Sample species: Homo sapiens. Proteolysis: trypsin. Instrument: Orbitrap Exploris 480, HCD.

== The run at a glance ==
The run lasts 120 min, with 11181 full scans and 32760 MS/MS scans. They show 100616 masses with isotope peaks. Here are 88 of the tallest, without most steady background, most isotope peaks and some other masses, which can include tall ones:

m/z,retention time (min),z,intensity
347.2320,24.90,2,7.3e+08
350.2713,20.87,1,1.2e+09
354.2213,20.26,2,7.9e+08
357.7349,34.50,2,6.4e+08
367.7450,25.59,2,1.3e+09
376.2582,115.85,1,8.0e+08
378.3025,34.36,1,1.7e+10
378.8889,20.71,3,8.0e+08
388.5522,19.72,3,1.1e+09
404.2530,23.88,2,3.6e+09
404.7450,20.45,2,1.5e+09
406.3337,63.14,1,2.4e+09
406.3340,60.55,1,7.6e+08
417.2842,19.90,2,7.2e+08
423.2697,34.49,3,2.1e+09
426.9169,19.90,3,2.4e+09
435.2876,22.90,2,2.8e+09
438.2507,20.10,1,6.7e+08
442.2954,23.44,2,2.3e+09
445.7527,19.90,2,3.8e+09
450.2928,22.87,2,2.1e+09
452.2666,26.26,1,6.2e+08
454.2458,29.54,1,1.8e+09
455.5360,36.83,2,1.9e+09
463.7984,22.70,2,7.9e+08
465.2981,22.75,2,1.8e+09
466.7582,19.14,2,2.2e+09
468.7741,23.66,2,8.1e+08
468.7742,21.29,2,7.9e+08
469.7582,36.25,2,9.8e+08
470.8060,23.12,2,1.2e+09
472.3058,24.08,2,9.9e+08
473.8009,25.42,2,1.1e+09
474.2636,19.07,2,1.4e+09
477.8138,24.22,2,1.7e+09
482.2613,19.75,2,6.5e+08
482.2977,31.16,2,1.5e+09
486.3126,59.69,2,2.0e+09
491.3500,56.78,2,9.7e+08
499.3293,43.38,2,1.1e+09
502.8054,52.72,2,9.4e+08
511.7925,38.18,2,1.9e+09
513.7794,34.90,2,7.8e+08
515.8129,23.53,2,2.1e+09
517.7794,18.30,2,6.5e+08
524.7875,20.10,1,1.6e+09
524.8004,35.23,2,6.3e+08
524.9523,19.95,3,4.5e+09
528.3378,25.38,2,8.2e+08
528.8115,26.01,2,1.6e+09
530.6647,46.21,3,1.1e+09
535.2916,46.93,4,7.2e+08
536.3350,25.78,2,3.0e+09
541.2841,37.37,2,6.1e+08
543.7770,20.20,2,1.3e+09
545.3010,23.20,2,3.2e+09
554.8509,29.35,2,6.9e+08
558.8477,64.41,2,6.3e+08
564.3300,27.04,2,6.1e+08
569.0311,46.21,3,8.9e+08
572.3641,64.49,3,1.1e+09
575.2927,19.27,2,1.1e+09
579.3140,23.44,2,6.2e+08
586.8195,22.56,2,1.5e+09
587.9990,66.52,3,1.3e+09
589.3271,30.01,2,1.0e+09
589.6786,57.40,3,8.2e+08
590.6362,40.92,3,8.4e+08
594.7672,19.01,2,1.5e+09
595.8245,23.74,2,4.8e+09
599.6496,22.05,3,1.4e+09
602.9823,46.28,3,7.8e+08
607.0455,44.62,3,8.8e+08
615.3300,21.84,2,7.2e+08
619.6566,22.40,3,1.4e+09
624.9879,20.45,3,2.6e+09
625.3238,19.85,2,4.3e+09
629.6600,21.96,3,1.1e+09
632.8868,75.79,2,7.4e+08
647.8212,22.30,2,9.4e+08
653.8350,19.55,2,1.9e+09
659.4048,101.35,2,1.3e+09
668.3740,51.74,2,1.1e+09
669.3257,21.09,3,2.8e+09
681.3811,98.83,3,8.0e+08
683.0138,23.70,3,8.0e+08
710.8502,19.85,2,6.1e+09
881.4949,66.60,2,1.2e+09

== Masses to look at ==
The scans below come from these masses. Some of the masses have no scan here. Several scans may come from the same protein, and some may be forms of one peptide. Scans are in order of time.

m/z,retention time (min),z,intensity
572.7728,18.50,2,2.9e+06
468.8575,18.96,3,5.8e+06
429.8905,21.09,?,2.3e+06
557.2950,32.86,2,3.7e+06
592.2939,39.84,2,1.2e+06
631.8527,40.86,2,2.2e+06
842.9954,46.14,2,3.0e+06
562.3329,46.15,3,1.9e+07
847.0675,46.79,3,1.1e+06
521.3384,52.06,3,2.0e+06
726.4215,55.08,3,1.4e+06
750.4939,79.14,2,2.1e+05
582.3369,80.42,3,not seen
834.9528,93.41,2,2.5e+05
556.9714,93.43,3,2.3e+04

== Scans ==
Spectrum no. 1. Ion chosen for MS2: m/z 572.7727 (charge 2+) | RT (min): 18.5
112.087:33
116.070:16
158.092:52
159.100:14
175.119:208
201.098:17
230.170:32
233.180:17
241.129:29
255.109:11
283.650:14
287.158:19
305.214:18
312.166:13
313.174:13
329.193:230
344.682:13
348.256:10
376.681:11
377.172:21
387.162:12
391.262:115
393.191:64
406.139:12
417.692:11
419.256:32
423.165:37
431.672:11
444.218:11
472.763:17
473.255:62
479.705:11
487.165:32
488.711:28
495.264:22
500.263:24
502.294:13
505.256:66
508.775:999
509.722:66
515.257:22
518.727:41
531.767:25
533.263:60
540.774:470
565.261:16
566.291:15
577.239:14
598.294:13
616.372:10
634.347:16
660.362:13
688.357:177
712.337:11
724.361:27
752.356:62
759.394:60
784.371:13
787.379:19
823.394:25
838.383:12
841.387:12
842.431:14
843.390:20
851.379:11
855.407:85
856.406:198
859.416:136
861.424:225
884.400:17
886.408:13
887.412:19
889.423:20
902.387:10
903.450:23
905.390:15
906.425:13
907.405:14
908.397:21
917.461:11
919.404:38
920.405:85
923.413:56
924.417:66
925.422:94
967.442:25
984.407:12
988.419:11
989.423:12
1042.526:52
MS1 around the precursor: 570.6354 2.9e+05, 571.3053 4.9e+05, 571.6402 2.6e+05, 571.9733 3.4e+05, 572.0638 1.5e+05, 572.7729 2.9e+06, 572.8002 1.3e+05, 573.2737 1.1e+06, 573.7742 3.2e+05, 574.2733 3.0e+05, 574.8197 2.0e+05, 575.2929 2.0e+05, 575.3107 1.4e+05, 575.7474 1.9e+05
Leading candidate: (tmtpro)-NM(ox)ADAM(ox)R
Confidence in the match: probable
Matched peaks:
y(1) +R 175.119
y(3) +AM(ox) 393.191
b(1) +(tmtpro)-N 419.256
b(2) +M(ox) 566.291
b(4) +AD 752.356
b(5) +A 823.394
y(1)-NH3 158.092
y(3)-CH4SO 329.193
y(4)-CH4SO 444.218
y(5)-CH4SO 515.257
b(2)-CH4SO 502.294
b(4)-CH4SO 688.357
b(5)-CH4SO 759.394
b(6)-CH4SO 906.425
a(1) 391.262
a(4) 724.361
parent-CH4SO(2+) 540.774
imm R-NH3 112.087
cleaved tag 305.214

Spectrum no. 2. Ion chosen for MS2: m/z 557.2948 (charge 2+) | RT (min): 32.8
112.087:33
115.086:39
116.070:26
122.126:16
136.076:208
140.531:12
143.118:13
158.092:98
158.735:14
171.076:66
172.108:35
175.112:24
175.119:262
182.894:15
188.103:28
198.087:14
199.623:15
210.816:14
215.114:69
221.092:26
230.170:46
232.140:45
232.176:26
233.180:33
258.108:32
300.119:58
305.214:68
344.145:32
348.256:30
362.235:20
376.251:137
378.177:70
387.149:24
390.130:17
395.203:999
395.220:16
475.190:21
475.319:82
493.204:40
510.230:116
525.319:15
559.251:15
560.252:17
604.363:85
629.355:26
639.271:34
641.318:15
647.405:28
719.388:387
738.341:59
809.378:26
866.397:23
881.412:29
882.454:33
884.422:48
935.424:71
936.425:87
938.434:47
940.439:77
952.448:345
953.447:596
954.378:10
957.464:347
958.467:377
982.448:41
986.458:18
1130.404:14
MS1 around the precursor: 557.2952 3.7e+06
Leading candidate: (tmtpro)-AVEDYGR
Confidence in the match: secure
Matched peaks:
y(1) +R 175.119
y(2) +G 232.140
y(3) +Y 395.203
y(4) +D 510.230
y(5) +E 639.271
y(6) +V 738.341
b(1) +(tmtpro)-A 376.251
b(2) +V 475.319
b(3) +E 604.363
b(4) +D 719.388
b(5) +Y 882.454
y(1)-NH3 158.092
y(2)-NH3 215.114
y(3)-NH3 378.177
y(4)-NH3 493.204
a(1) 348.256
internal YG 221.092
internal VED 344.145
imm R-NH3 112.087
imm Y 136.076
cleaved tag 305.214

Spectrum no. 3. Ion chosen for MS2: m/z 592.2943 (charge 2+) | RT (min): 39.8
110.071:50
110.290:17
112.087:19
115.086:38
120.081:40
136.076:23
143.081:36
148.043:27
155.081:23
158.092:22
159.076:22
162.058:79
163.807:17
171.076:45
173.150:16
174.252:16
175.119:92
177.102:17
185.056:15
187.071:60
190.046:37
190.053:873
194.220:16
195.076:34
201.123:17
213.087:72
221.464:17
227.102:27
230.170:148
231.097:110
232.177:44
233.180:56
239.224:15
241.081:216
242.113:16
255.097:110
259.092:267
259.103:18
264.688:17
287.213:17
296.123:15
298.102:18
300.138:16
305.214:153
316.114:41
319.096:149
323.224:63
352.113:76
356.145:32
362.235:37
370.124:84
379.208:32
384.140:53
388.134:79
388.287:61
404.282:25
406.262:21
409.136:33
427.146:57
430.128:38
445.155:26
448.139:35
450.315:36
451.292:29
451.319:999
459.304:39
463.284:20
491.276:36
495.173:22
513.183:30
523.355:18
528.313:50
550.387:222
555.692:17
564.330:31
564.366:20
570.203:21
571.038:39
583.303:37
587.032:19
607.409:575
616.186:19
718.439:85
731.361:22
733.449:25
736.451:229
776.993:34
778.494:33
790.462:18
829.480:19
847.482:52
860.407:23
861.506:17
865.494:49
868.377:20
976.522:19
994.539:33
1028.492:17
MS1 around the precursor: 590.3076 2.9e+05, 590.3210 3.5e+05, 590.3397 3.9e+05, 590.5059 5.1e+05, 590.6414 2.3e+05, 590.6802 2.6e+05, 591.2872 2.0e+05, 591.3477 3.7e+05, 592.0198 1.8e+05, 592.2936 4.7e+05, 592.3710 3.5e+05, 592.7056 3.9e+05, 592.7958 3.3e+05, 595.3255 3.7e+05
Leading candidate: (ac)-M(ox)EEEGVK(tmtpro)
Confidence in the match: secure
Matched peaks:
y(1) +K(tmtpro) 451.319
y(2) +V 550.387
y(3) +G 607.409
y(4) +E 736.451
y(5) +E 865.494
y(6) +E 994.539
b(1) +(ac)-M(ox) 190.053
b(2) +E 319.096
b(3) +E 448.139
y(4)-H2O 718.439
y(5)-H2O 847.482
y(6)-H2O 976.522
b(2)-CH4SO 255.097
b(3)-CH4SO 384.140
b(3)-H2O 430.128
b(4)-CH4SO 513.183
b(5)-CH4SO 570.203
b(5)-H2O 616.186
a(1) 162.058
internal EG-CO 159.076
internal EG 187.071
internal EE-CO 231.097
internal EE-H2O 241.081
internal EE 259.092
internal EEG-H2O 298.102
internal EEG 316.114
internal EEE-H2O 370.124
internal EEE 388.134
internal EEEG 445.155
cleaved tag 305.214

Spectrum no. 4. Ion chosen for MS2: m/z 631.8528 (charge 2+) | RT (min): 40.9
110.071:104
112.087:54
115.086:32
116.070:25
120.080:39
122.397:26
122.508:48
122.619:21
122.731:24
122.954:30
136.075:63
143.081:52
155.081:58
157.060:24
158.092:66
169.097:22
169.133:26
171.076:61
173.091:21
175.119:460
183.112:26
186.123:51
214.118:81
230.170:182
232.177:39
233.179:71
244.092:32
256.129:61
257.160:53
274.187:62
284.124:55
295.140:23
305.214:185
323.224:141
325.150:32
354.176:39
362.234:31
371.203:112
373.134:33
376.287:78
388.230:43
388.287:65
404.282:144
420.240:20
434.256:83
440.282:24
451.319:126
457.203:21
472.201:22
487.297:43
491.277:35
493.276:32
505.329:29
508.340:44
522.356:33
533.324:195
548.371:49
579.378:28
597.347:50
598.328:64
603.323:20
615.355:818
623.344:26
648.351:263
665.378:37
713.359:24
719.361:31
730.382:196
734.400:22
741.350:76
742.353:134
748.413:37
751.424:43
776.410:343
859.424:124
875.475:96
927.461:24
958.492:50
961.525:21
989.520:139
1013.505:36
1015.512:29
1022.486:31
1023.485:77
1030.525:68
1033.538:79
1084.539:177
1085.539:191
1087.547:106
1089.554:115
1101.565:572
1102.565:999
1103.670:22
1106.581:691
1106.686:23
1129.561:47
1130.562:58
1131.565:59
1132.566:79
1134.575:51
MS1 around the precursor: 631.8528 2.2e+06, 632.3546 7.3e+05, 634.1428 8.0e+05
Leading candidate: (tmtpro)-VEDQVNVR
Confidence in the match: secure
Matched peaks:
y(1) +R 175.119
y(2) +V 274.187
y(3) +N 388.230
y(4) +V 487.297
y(5) +Q 615.355
y(6) +D 730.382
y(7) +E 859.424
b(1) +(tmtpro)-V 404.282
b(2) +E 533.324
b(3) +D 648.351
b(4) +Q 776.410
b(5) +V 875.475
b(6) +N 989.520
y(1)-NH3 158.092
y(2)-NH3 257.160
y(3)-NH3 371.203
y(5)-NH3 598.328
y(6)-NH3 713.359
a(1) 376.287
a(2) 505.329
a(4) 748.413
a(6) 961.525
parent-NH3(2+) 623.344
internal EDQ 373.134
internal DQVN 457.203
internal EDQV 472.201
imm R-NH3 112.087
cleaved tag 305.214

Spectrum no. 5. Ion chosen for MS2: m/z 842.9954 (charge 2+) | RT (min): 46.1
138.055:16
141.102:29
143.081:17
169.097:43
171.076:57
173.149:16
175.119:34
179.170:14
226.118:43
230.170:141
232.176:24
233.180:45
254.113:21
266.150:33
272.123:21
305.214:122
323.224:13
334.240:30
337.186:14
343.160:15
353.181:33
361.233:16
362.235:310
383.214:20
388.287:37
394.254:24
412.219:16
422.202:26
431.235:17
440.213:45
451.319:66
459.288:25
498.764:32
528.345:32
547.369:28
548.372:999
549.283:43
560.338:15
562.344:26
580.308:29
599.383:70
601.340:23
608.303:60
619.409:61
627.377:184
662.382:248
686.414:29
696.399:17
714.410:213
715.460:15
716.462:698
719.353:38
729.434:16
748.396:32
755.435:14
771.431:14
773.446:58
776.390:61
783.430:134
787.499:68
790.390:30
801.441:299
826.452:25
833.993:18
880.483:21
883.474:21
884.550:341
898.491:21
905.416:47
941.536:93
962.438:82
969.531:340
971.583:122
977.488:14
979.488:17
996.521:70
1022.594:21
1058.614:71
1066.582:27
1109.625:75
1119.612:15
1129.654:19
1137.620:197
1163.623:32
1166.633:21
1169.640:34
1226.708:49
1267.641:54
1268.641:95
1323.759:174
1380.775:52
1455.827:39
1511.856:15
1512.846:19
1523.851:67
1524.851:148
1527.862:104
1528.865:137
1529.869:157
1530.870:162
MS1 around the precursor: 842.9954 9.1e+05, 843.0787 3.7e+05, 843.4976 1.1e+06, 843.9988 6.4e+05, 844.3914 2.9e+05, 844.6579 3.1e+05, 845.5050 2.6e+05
Leading candidate: (tmtpro)-GPPASSPAPAPK(tmtpro)
Confidence in the match: secure
Matched peaks:
y(1) +K(tmtpro) 451.319
y(2) +P 548.372
y(3) +A 619.409
y(4) +P 716.462
y(5) +A 787.499
y(6) +P 884.550
y(7) +S 971.583
y(8) +S 1058.614
y(9) +A 1129.654
y(10) +P 1226.708
y(11) +P 1323.759
y(11)(2+) 662.382
b(1) +(tmtpro)-G 362.235
b(2) +P 459.288
b(4) +PA 627.377
b(5) +S 714.410
b(6) +S 801.441
b(7) +P 898.491
b(8) +A 969.531
b(9) +P 1066.582
b(10) +A 1137.620
b(5)-H2O 696.399
b(6)-H2O 783.430
b(7)-H2O 880.483
b(10)-H2O 1119.612
a(1) 334.240
a(3) 528.345
a(4) 599.383
a(5) 686.414
a(6) 773.446
a(8) 941.536
a(10) 1109.625
parent-H2O(2+) 833.993
internal PA-CO 141.102
internal PA 169.097
internal SSP-H2O 254.113
internal PPA 266.150
internal SSP 272.123
internal PAPA 337.186
internal PASS 343.160
internal PPAS 353.181
internal PPASS 440.213
cleaved tag 305.214

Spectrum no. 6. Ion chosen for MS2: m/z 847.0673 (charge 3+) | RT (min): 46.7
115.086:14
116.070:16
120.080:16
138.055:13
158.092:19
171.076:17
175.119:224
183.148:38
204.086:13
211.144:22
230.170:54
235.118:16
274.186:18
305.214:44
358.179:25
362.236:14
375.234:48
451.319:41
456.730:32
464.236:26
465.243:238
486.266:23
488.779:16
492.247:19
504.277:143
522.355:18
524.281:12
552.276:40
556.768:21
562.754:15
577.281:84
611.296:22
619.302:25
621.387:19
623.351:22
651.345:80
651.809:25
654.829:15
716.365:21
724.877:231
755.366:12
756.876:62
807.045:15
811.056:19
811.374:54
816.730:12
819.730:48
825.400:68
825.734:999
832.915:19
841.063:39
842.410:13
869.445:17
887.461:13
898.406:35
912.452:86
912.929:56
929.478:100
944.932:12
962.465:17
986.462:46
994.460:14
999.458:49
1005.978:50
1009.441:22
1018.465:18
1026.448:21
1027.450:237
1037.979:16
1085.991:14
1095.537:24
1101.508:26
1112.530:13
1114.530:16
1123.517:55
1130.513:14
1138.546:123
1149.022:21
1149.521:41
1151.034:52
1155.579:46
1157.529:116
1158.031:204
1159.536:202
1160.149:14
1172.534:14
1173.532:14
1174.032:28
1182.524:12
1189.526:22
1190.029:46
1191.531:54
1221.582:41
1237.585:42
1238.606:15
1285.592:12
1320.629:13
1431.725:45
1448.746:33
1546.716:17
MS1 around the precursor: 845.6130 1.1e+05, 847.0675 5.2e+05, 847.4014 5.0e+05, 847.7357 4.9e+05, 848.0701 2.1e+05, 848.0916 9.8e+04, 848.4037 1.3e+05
Leading candidate: (tmtpro)-C(cam)SVC(cam)SEPIM(ox)PEPGRDETVR
Confidence in the match: secure
Matched peaks:
y(1) +R 175.119
y(2) +V 274.186
y(3) +T 375.234
y(4) +E 504.277
y(5) +D 619.302
y(8) +PGR 929.478
y(10) +PE 1155.579
y(11)(2+) +M(ox) 651.809
y(13)(2+) +PI 756.876
y(16)(2+) +C(cam)SE 944.932
y(17)(2+) +V 994.460
y(18)(2+) +S 1037.979
b(1) +(tmtpro)-C(cam) 465.243
b(2) +S 552.276
b(3) +V 651.345
b(4) +C(cam) 811.374
b(5) +S 898.406
b(6) +E 1027.450
b(8) +PI 1237.585
b(15)(2+) 1018.465
y(1)-NH3 158.092
y(4)-H2O 486.266
y(8)-NH3 912.452
y(8)-NH3(2+) 456.730
y(10)-NH3 1138.546
y(11)-CH4SO 1238.606
y(11)-NH3 1285.592
y(13)-CH4SO 1448.746
y(13)-CH4SO(2+) 724.877
y(16)-CH4SO(2+) 912.929
y(17)-CH4SO(2+) 962.465
y(18)-CH4SO(2+) 1005.978
b(6)-H2O 1009.441
b(9)-CH4SO 1320.629
b(11)-CH4SO 1546.716
b(18)-H2O(2+) 1174.032
a(2) 524.281
a(3) 623.351
a(6) 999.458
parent-CH4SO(3+) 825.734
parent-H2O(3+) 841.063
internal PIM(ox) 358.179
cleaved tag 305.214

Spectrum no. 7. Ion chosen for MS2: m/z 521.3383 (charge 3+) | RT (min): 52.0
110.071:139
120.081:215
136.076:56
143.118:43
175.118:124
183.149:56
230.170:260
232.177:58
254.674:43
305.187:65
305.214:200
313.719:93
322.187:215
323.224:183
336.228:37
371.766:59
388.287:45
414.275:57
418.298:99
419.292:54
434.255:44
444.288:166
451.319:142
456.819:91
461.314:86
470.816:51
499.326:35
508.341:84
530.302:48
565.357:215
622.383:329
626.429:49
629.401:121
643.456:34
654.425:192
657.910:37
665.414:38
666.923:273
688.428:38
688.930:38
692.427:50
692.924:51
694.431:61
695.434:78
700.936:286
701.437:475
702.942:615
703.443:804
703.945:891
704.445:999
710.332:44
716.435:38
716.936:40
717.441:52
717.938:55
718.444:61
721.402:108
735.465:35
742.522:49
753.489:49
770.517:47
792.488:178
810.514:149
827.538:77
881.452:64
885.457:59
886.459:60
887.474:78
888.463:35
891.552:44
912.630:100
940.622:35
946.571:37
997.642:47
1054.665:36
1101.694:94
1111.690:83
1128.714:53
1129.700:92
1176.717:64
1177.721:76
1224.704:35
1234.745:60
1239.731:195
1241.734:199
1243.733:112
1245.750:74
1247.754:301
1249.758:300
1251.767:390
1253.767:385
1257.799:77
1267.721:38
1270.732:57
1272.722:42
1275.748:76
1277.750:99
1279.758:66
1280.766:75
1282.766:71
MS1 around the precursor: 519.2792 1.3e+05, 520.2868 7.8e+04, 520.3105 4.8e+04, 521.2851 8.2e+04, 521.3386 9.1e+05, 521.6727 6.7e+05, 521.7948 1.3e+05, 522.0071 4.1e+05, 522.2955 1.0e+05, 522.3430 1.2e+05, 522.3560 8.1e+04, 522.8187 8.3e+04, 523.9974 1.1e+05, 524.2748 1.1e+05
Leading candidate: (tmtpro)-RPIVGLGGGK(tmtpro)
Confidence in the match: secure
Matched peaks:
y(1) +K(tmtpro) 451.319
y(2) +G 508.341
y(2)(2+) 254.674
y(3) +G 565.357
y(4) +G 622.383
y(5) +L 735.465
y(6) +G 792.488
y(7) +V 891.552
y(9) +PI 1101.694
b(1) +(tmtpro)-R 461.314
b(3)(2+) +PI 336.228
b(4) +V 770.517
b(5) +G 827.538
b(5)(2+) 414.275
b(6) +L 940.622
b(6)(2+) 470.816
b(7) +G 997.642
b(7)(2+) 499.326
b(8) +G 1054.665
b(9) +G 1111.690
y(5)-NH3 718.444
b(3)-NH3 654.425
b(4)-NH3 753.489
b(5)-NH3 810.514
a(3) 643.456
a(4) 742.522
a(6) 912.630
cleaved tag 305.214

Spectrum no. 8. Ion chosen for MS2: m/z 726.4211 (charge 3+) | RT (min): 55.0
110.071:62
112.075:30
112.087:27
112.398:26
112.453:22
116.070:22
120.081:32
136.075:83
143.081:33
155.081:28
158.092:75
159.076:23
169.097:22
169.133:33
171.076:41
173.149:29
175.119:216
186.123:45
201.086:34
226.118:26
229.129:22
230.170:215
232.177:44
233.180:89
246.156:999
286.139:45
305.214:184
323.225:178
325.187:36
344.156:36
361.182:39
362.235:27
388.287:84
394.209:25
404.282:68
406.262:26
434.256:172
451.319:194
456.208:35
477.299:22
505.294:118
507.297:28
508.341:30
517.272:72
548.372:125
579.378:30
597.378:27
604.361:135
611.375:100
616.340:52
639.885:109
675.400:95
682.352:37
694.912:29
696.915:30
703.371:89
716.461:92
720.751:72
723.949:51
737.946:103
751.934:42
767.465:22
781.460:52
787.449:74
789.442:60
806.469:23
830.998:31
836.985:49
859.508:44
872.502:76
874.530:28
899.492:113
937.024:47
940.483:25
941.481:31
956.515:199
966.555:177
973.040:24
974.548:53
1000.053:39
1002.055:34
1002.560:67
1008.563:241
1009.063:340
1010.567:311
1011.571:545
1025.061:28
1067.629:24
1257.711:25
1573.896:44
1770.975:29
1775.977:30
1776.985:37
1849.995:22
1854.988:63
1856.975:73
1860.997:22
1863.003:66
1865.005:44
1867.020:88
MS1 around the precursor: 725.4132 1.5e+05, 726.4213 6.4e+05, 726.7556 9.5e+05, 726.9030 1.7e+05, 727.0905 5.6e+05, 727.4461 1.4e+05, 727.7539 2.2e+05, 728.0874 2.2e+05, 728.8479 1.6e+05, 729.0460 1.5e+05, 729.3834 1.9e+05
Leading candidate: (tmtpro)-EAVANK(tmtpro)GPVSVGVDAR
Confidence in the match: secure
Matched peaks:
y(1) +R 175.119
y(2) +A 246.156
y(3) +D 361.182
y(5) +GV 517.272
y(6) +V 616.340
y(7) +S 703.371
y(9) +PV 899.492
y(10) +G 956.515
y(11)(2+) +K(tmtpro) 694.912
y(12)(2+) +N 751.934
y(13) +A 1573.896
y(13)(2+) 787.449
y(14)(2+) +V 836.985
y(15)(2+) +A 872.502
b(1) +(tmtpro)-E 434.256
b(2) +A 505.294
b(3) +V 604.361
b(4) +A 675.400
b(5) +N 789.442
b(6)(2+) +K(tmtpro) 611.375
b(7)(2+) +G 639.885
b(9)(2+) +PV 737.946
b(10)(2+) +S 781.460
b(11)(2+) +V 830.998
b(12)(2+) +G 859.508
b(14)(2+) +VD 966.555
y(1)-NH3 158.092
y(2)-NH3 229.129
y(3)-NH3 344.156
a(1) 406.262
a(2) 477.299
parent-NH3(3+) 720.751
internal GP 155.081
internal VDA 286.139
imm R-NH3 112.087
cleaved tag 305.214

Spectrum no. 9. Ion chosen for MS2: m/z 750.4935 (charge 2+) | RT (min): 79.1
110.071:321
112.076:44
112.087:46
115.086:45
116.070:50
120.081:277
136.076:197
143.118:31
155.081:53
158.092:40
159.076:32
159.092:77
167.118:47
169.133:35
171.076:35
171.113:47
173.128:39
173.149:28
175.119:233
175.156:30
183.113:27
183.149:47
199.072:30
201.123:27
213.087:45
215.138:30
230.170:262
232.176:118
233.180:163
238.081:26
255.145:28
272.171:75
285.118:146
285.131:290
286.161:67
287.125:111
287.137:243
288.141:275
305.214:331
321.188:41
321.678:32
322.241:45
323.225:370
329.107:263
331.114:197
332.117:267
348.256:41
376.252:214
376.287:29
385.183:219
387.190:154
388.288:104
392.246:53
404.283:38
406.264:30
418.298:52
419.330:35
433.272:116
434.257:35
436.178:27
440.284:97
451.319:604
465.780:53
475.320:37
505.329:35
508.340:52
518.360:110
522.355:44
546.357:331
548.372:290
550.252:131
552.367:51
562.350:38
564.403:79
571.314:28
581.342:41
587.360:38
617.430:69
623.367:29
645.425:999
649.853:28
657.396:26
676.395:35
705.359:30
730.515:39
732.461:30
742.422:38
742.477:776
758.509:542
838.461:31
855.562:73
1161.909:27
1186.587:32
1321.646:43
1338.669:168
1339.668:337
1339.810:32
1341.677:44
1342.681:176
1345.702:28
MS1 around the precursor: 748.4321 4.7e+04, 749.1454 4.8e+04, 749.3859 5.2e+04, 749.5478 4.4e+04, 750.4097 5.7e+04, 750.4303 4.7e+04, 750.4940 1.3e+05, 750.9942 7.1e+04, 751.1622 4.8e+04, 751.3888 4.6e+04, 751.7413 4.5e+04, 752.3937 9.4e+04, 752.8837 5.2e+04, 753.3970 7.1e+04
Leading candidate: (tmtpro)-AGLVLPPPK(tmtpro)
Confidence in the match: secure
Matched peaks:
y(1) +K(tmtpro) 451.319
y(2) +P 548.372
y(4) +PP 742.477
b(1) +(tmtpro)-A 376.252
b(2) +G 433.272
b(3) +L 546.357
b(4) +V 645.425
b(5) +L 758.509
b(6) +P 855.562
a(1) 348.256
a(3) 518.360
a(4) 617.430
a(5) 730.515
cleaved tag 305.214

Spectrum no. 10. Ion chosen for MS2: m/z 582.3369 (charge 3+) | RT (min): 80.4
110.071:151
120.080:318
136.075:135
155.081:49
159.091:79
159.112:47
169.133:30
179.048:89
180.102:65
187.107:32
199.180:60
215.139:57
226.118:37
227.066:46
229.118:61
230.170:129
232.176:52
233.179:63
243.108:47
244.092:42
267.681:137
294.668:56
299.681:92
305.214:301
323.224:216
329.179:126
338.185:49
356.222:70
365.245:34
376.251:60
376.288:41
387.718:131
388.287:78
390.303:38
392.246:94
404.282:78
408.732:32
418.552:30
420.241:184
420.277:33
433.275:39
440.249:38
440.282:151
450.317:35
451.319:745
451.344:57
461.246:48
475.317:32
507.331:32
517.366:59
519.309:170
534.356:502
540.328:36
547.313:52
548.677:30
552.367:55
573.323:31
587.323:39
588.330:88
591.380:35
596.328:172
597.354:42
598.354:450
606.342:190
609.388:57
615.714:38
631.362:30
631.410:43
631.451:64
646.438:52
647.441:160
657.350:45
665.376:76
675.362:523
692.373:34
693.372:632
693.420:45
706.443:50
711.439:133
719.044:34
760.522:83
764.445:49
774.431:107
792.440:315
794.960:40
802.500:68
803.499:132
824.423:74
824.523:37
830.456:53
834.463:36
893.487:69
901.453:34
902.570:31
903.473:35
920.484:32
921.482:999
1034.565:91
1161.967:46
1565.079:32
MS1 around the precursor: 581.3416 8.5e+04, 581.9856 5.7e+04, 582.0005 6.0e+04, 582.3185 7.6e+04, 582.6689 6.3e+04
Leading candidate: (tmtpro)-DVSSVELLM(ox)K(tmtpro)
Confidence in the match: secure
Matched peaks:
y(1) +K(tmtpro) 451.319
y(2) +M(ox) 598.354
y(2)(2+) 299.681
y(3) +L 711.439
y(3)(2+) 356.222
y(4) +L 824.523
b(1) +(tmtpro)-D 420.241
b(2) +V 519.309
b(3) +S 606.342
b(4) +S 693.372
b(5) +V 792.440
b(6) +E 921.482
b(7) +L 1034.565
y(2)-CH4SO 534.356
y(2)-CH4SO(2+) 267.681
y(3)-CH4SO 647.441
y(4)-CH4SO 760.522
b(3)-H2O 588.330
b(4)-H2O 675.362
b(5)-H2O 774.431
b(6)-H2O 903.473
a(1) 392.246
a(4) 665.376
a(5) 764.445
a(6) 893.487
internal VS-CO 159.112
internal VS 187.107
internal VE 229.118
cleaved tag 305.214

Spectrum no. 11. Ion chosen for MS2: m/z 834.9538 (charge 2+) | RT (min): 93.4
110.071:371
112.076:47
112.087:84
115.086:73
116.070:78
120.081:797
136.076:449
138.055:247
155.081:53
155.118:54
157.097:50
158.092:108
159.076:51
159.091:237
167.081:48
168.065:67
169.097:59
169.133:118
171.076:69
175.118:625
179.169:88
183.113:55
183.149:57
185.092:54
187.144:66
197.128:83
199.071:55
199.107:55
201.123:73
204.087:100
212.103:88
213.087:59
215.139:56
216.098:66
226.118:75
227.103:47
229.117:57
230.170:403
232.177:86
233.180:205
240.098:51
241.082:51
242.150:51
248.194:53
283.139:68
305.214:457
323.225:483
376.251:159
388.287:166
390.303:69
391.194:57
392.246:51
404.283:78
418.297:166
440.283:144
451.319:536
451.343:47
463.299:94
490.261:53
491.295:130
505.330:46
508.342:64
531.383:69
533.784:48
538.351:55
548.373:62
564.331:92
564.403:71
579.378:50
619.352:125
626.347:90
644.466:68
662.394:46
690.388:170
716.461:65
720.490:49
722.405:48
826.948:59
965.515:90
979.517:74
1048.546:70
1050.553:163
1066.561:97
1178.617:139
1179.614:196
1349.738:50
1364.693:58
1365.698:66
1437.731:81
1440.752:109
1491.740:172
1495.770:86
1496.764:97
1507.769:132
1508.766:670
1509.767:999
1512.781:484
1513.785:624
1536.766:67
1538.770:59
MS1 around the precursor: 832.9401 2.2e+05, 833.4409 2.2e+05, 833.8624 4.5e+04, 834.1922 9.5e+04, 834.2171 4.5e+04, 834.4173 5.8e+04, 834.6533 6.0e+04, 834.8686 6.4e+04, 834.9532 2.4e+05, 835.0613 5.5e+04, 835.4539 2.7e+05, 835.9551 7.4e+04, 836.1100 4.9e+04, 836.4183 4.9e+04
Leading candidate: (tmtpro)-WQAFQTLVSER
Confidence in the match: secure
Matched peaks:
y(1) +R 175.118
y(3) +SE 391.194
y(4) +V 490.261
y(8) 979.517
y(9) +A 1050.553
y(10) +Q 1178.617
b(1) +(tmtpro)-W 491.295
b(2) +Q 619.352
b(3) +A 690.388
b(5) +FQ 965.515
b(6) +T 1066.561
y(1)-NH3 158.092
b(6)-H2O 1048.546
a(1) 463.299
a(3) 662.394
imm R-NH3 112.087
imm F 120.081
imm W 159.091
cleaved tag 305.214
y(10) iso1 1179.614

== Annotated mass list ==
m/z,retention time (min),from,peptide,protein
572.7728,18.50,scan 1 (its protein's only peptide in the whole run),(tmtpro)-NM(ox)ADAM(ox)R,ACLY (rests on one peptide)
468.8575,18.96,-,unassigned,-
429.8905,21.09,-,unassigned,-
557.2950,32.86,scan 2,(tmtpro)-AVEDYGR,SPTB
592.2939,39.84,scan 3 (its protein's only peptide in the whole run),(ac)-M(ox)EEEGVK(tmtpro),PLEKHO2 (rests on one peptide)
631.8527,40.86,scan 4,(tmtpro)-VEDQVNVR,SPTB
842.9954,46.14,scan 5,(tmtpro)-GPPASSPAPAPK(tmtpro),ZYX
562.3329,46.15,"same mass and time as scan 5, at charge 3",(tmtpro)-GPPASSPAPAPK(tmtpro),ZYX
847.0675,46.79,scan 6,(tmtpro)-C(cam)SVC(cam)SEPIM(ox)PEPGRDETVR,ZYX
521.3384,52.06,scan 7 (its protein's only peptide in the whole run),(tmtpro)-RPIVGLGGGK(tmtpro),FHL3 (rests on one peptide)
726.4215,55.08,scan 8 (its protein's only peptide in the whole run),(tmtpro)-EAVANK(tmtpro)GPVSVGVDAR,CTSS (rests on one peptide)
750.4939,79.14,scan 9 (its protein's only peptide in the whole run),(tmtpro)-AGLVLPPPK(tmtpro),TCIRG1 (rests on one peptide)
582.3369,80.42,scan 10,(tmtpro)-DVSSVELLM(ox)K(tmtpro),SPTB
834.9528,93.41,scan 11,(tmtpro)-WQAFQTLVSER,SPTB
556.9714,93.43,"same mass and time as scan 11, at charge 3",(tmtpro)-WQAFQTLVSER,SPTB

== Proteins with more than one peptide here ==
- Scans 2, 4, 10 and 11: 4 peptides of Spectrin beta chain, erythrocytic (SPTB, P11277). These scans cover residues 936-946, 1424-1431, 1632-1638 and 1934-1943 of its 2137 residues.
- Scans 5 and 6: 2 peptides of Zyxin (ZYX, Q15942). These scans cover residues 254-265 and 504-522 of its 572 residues.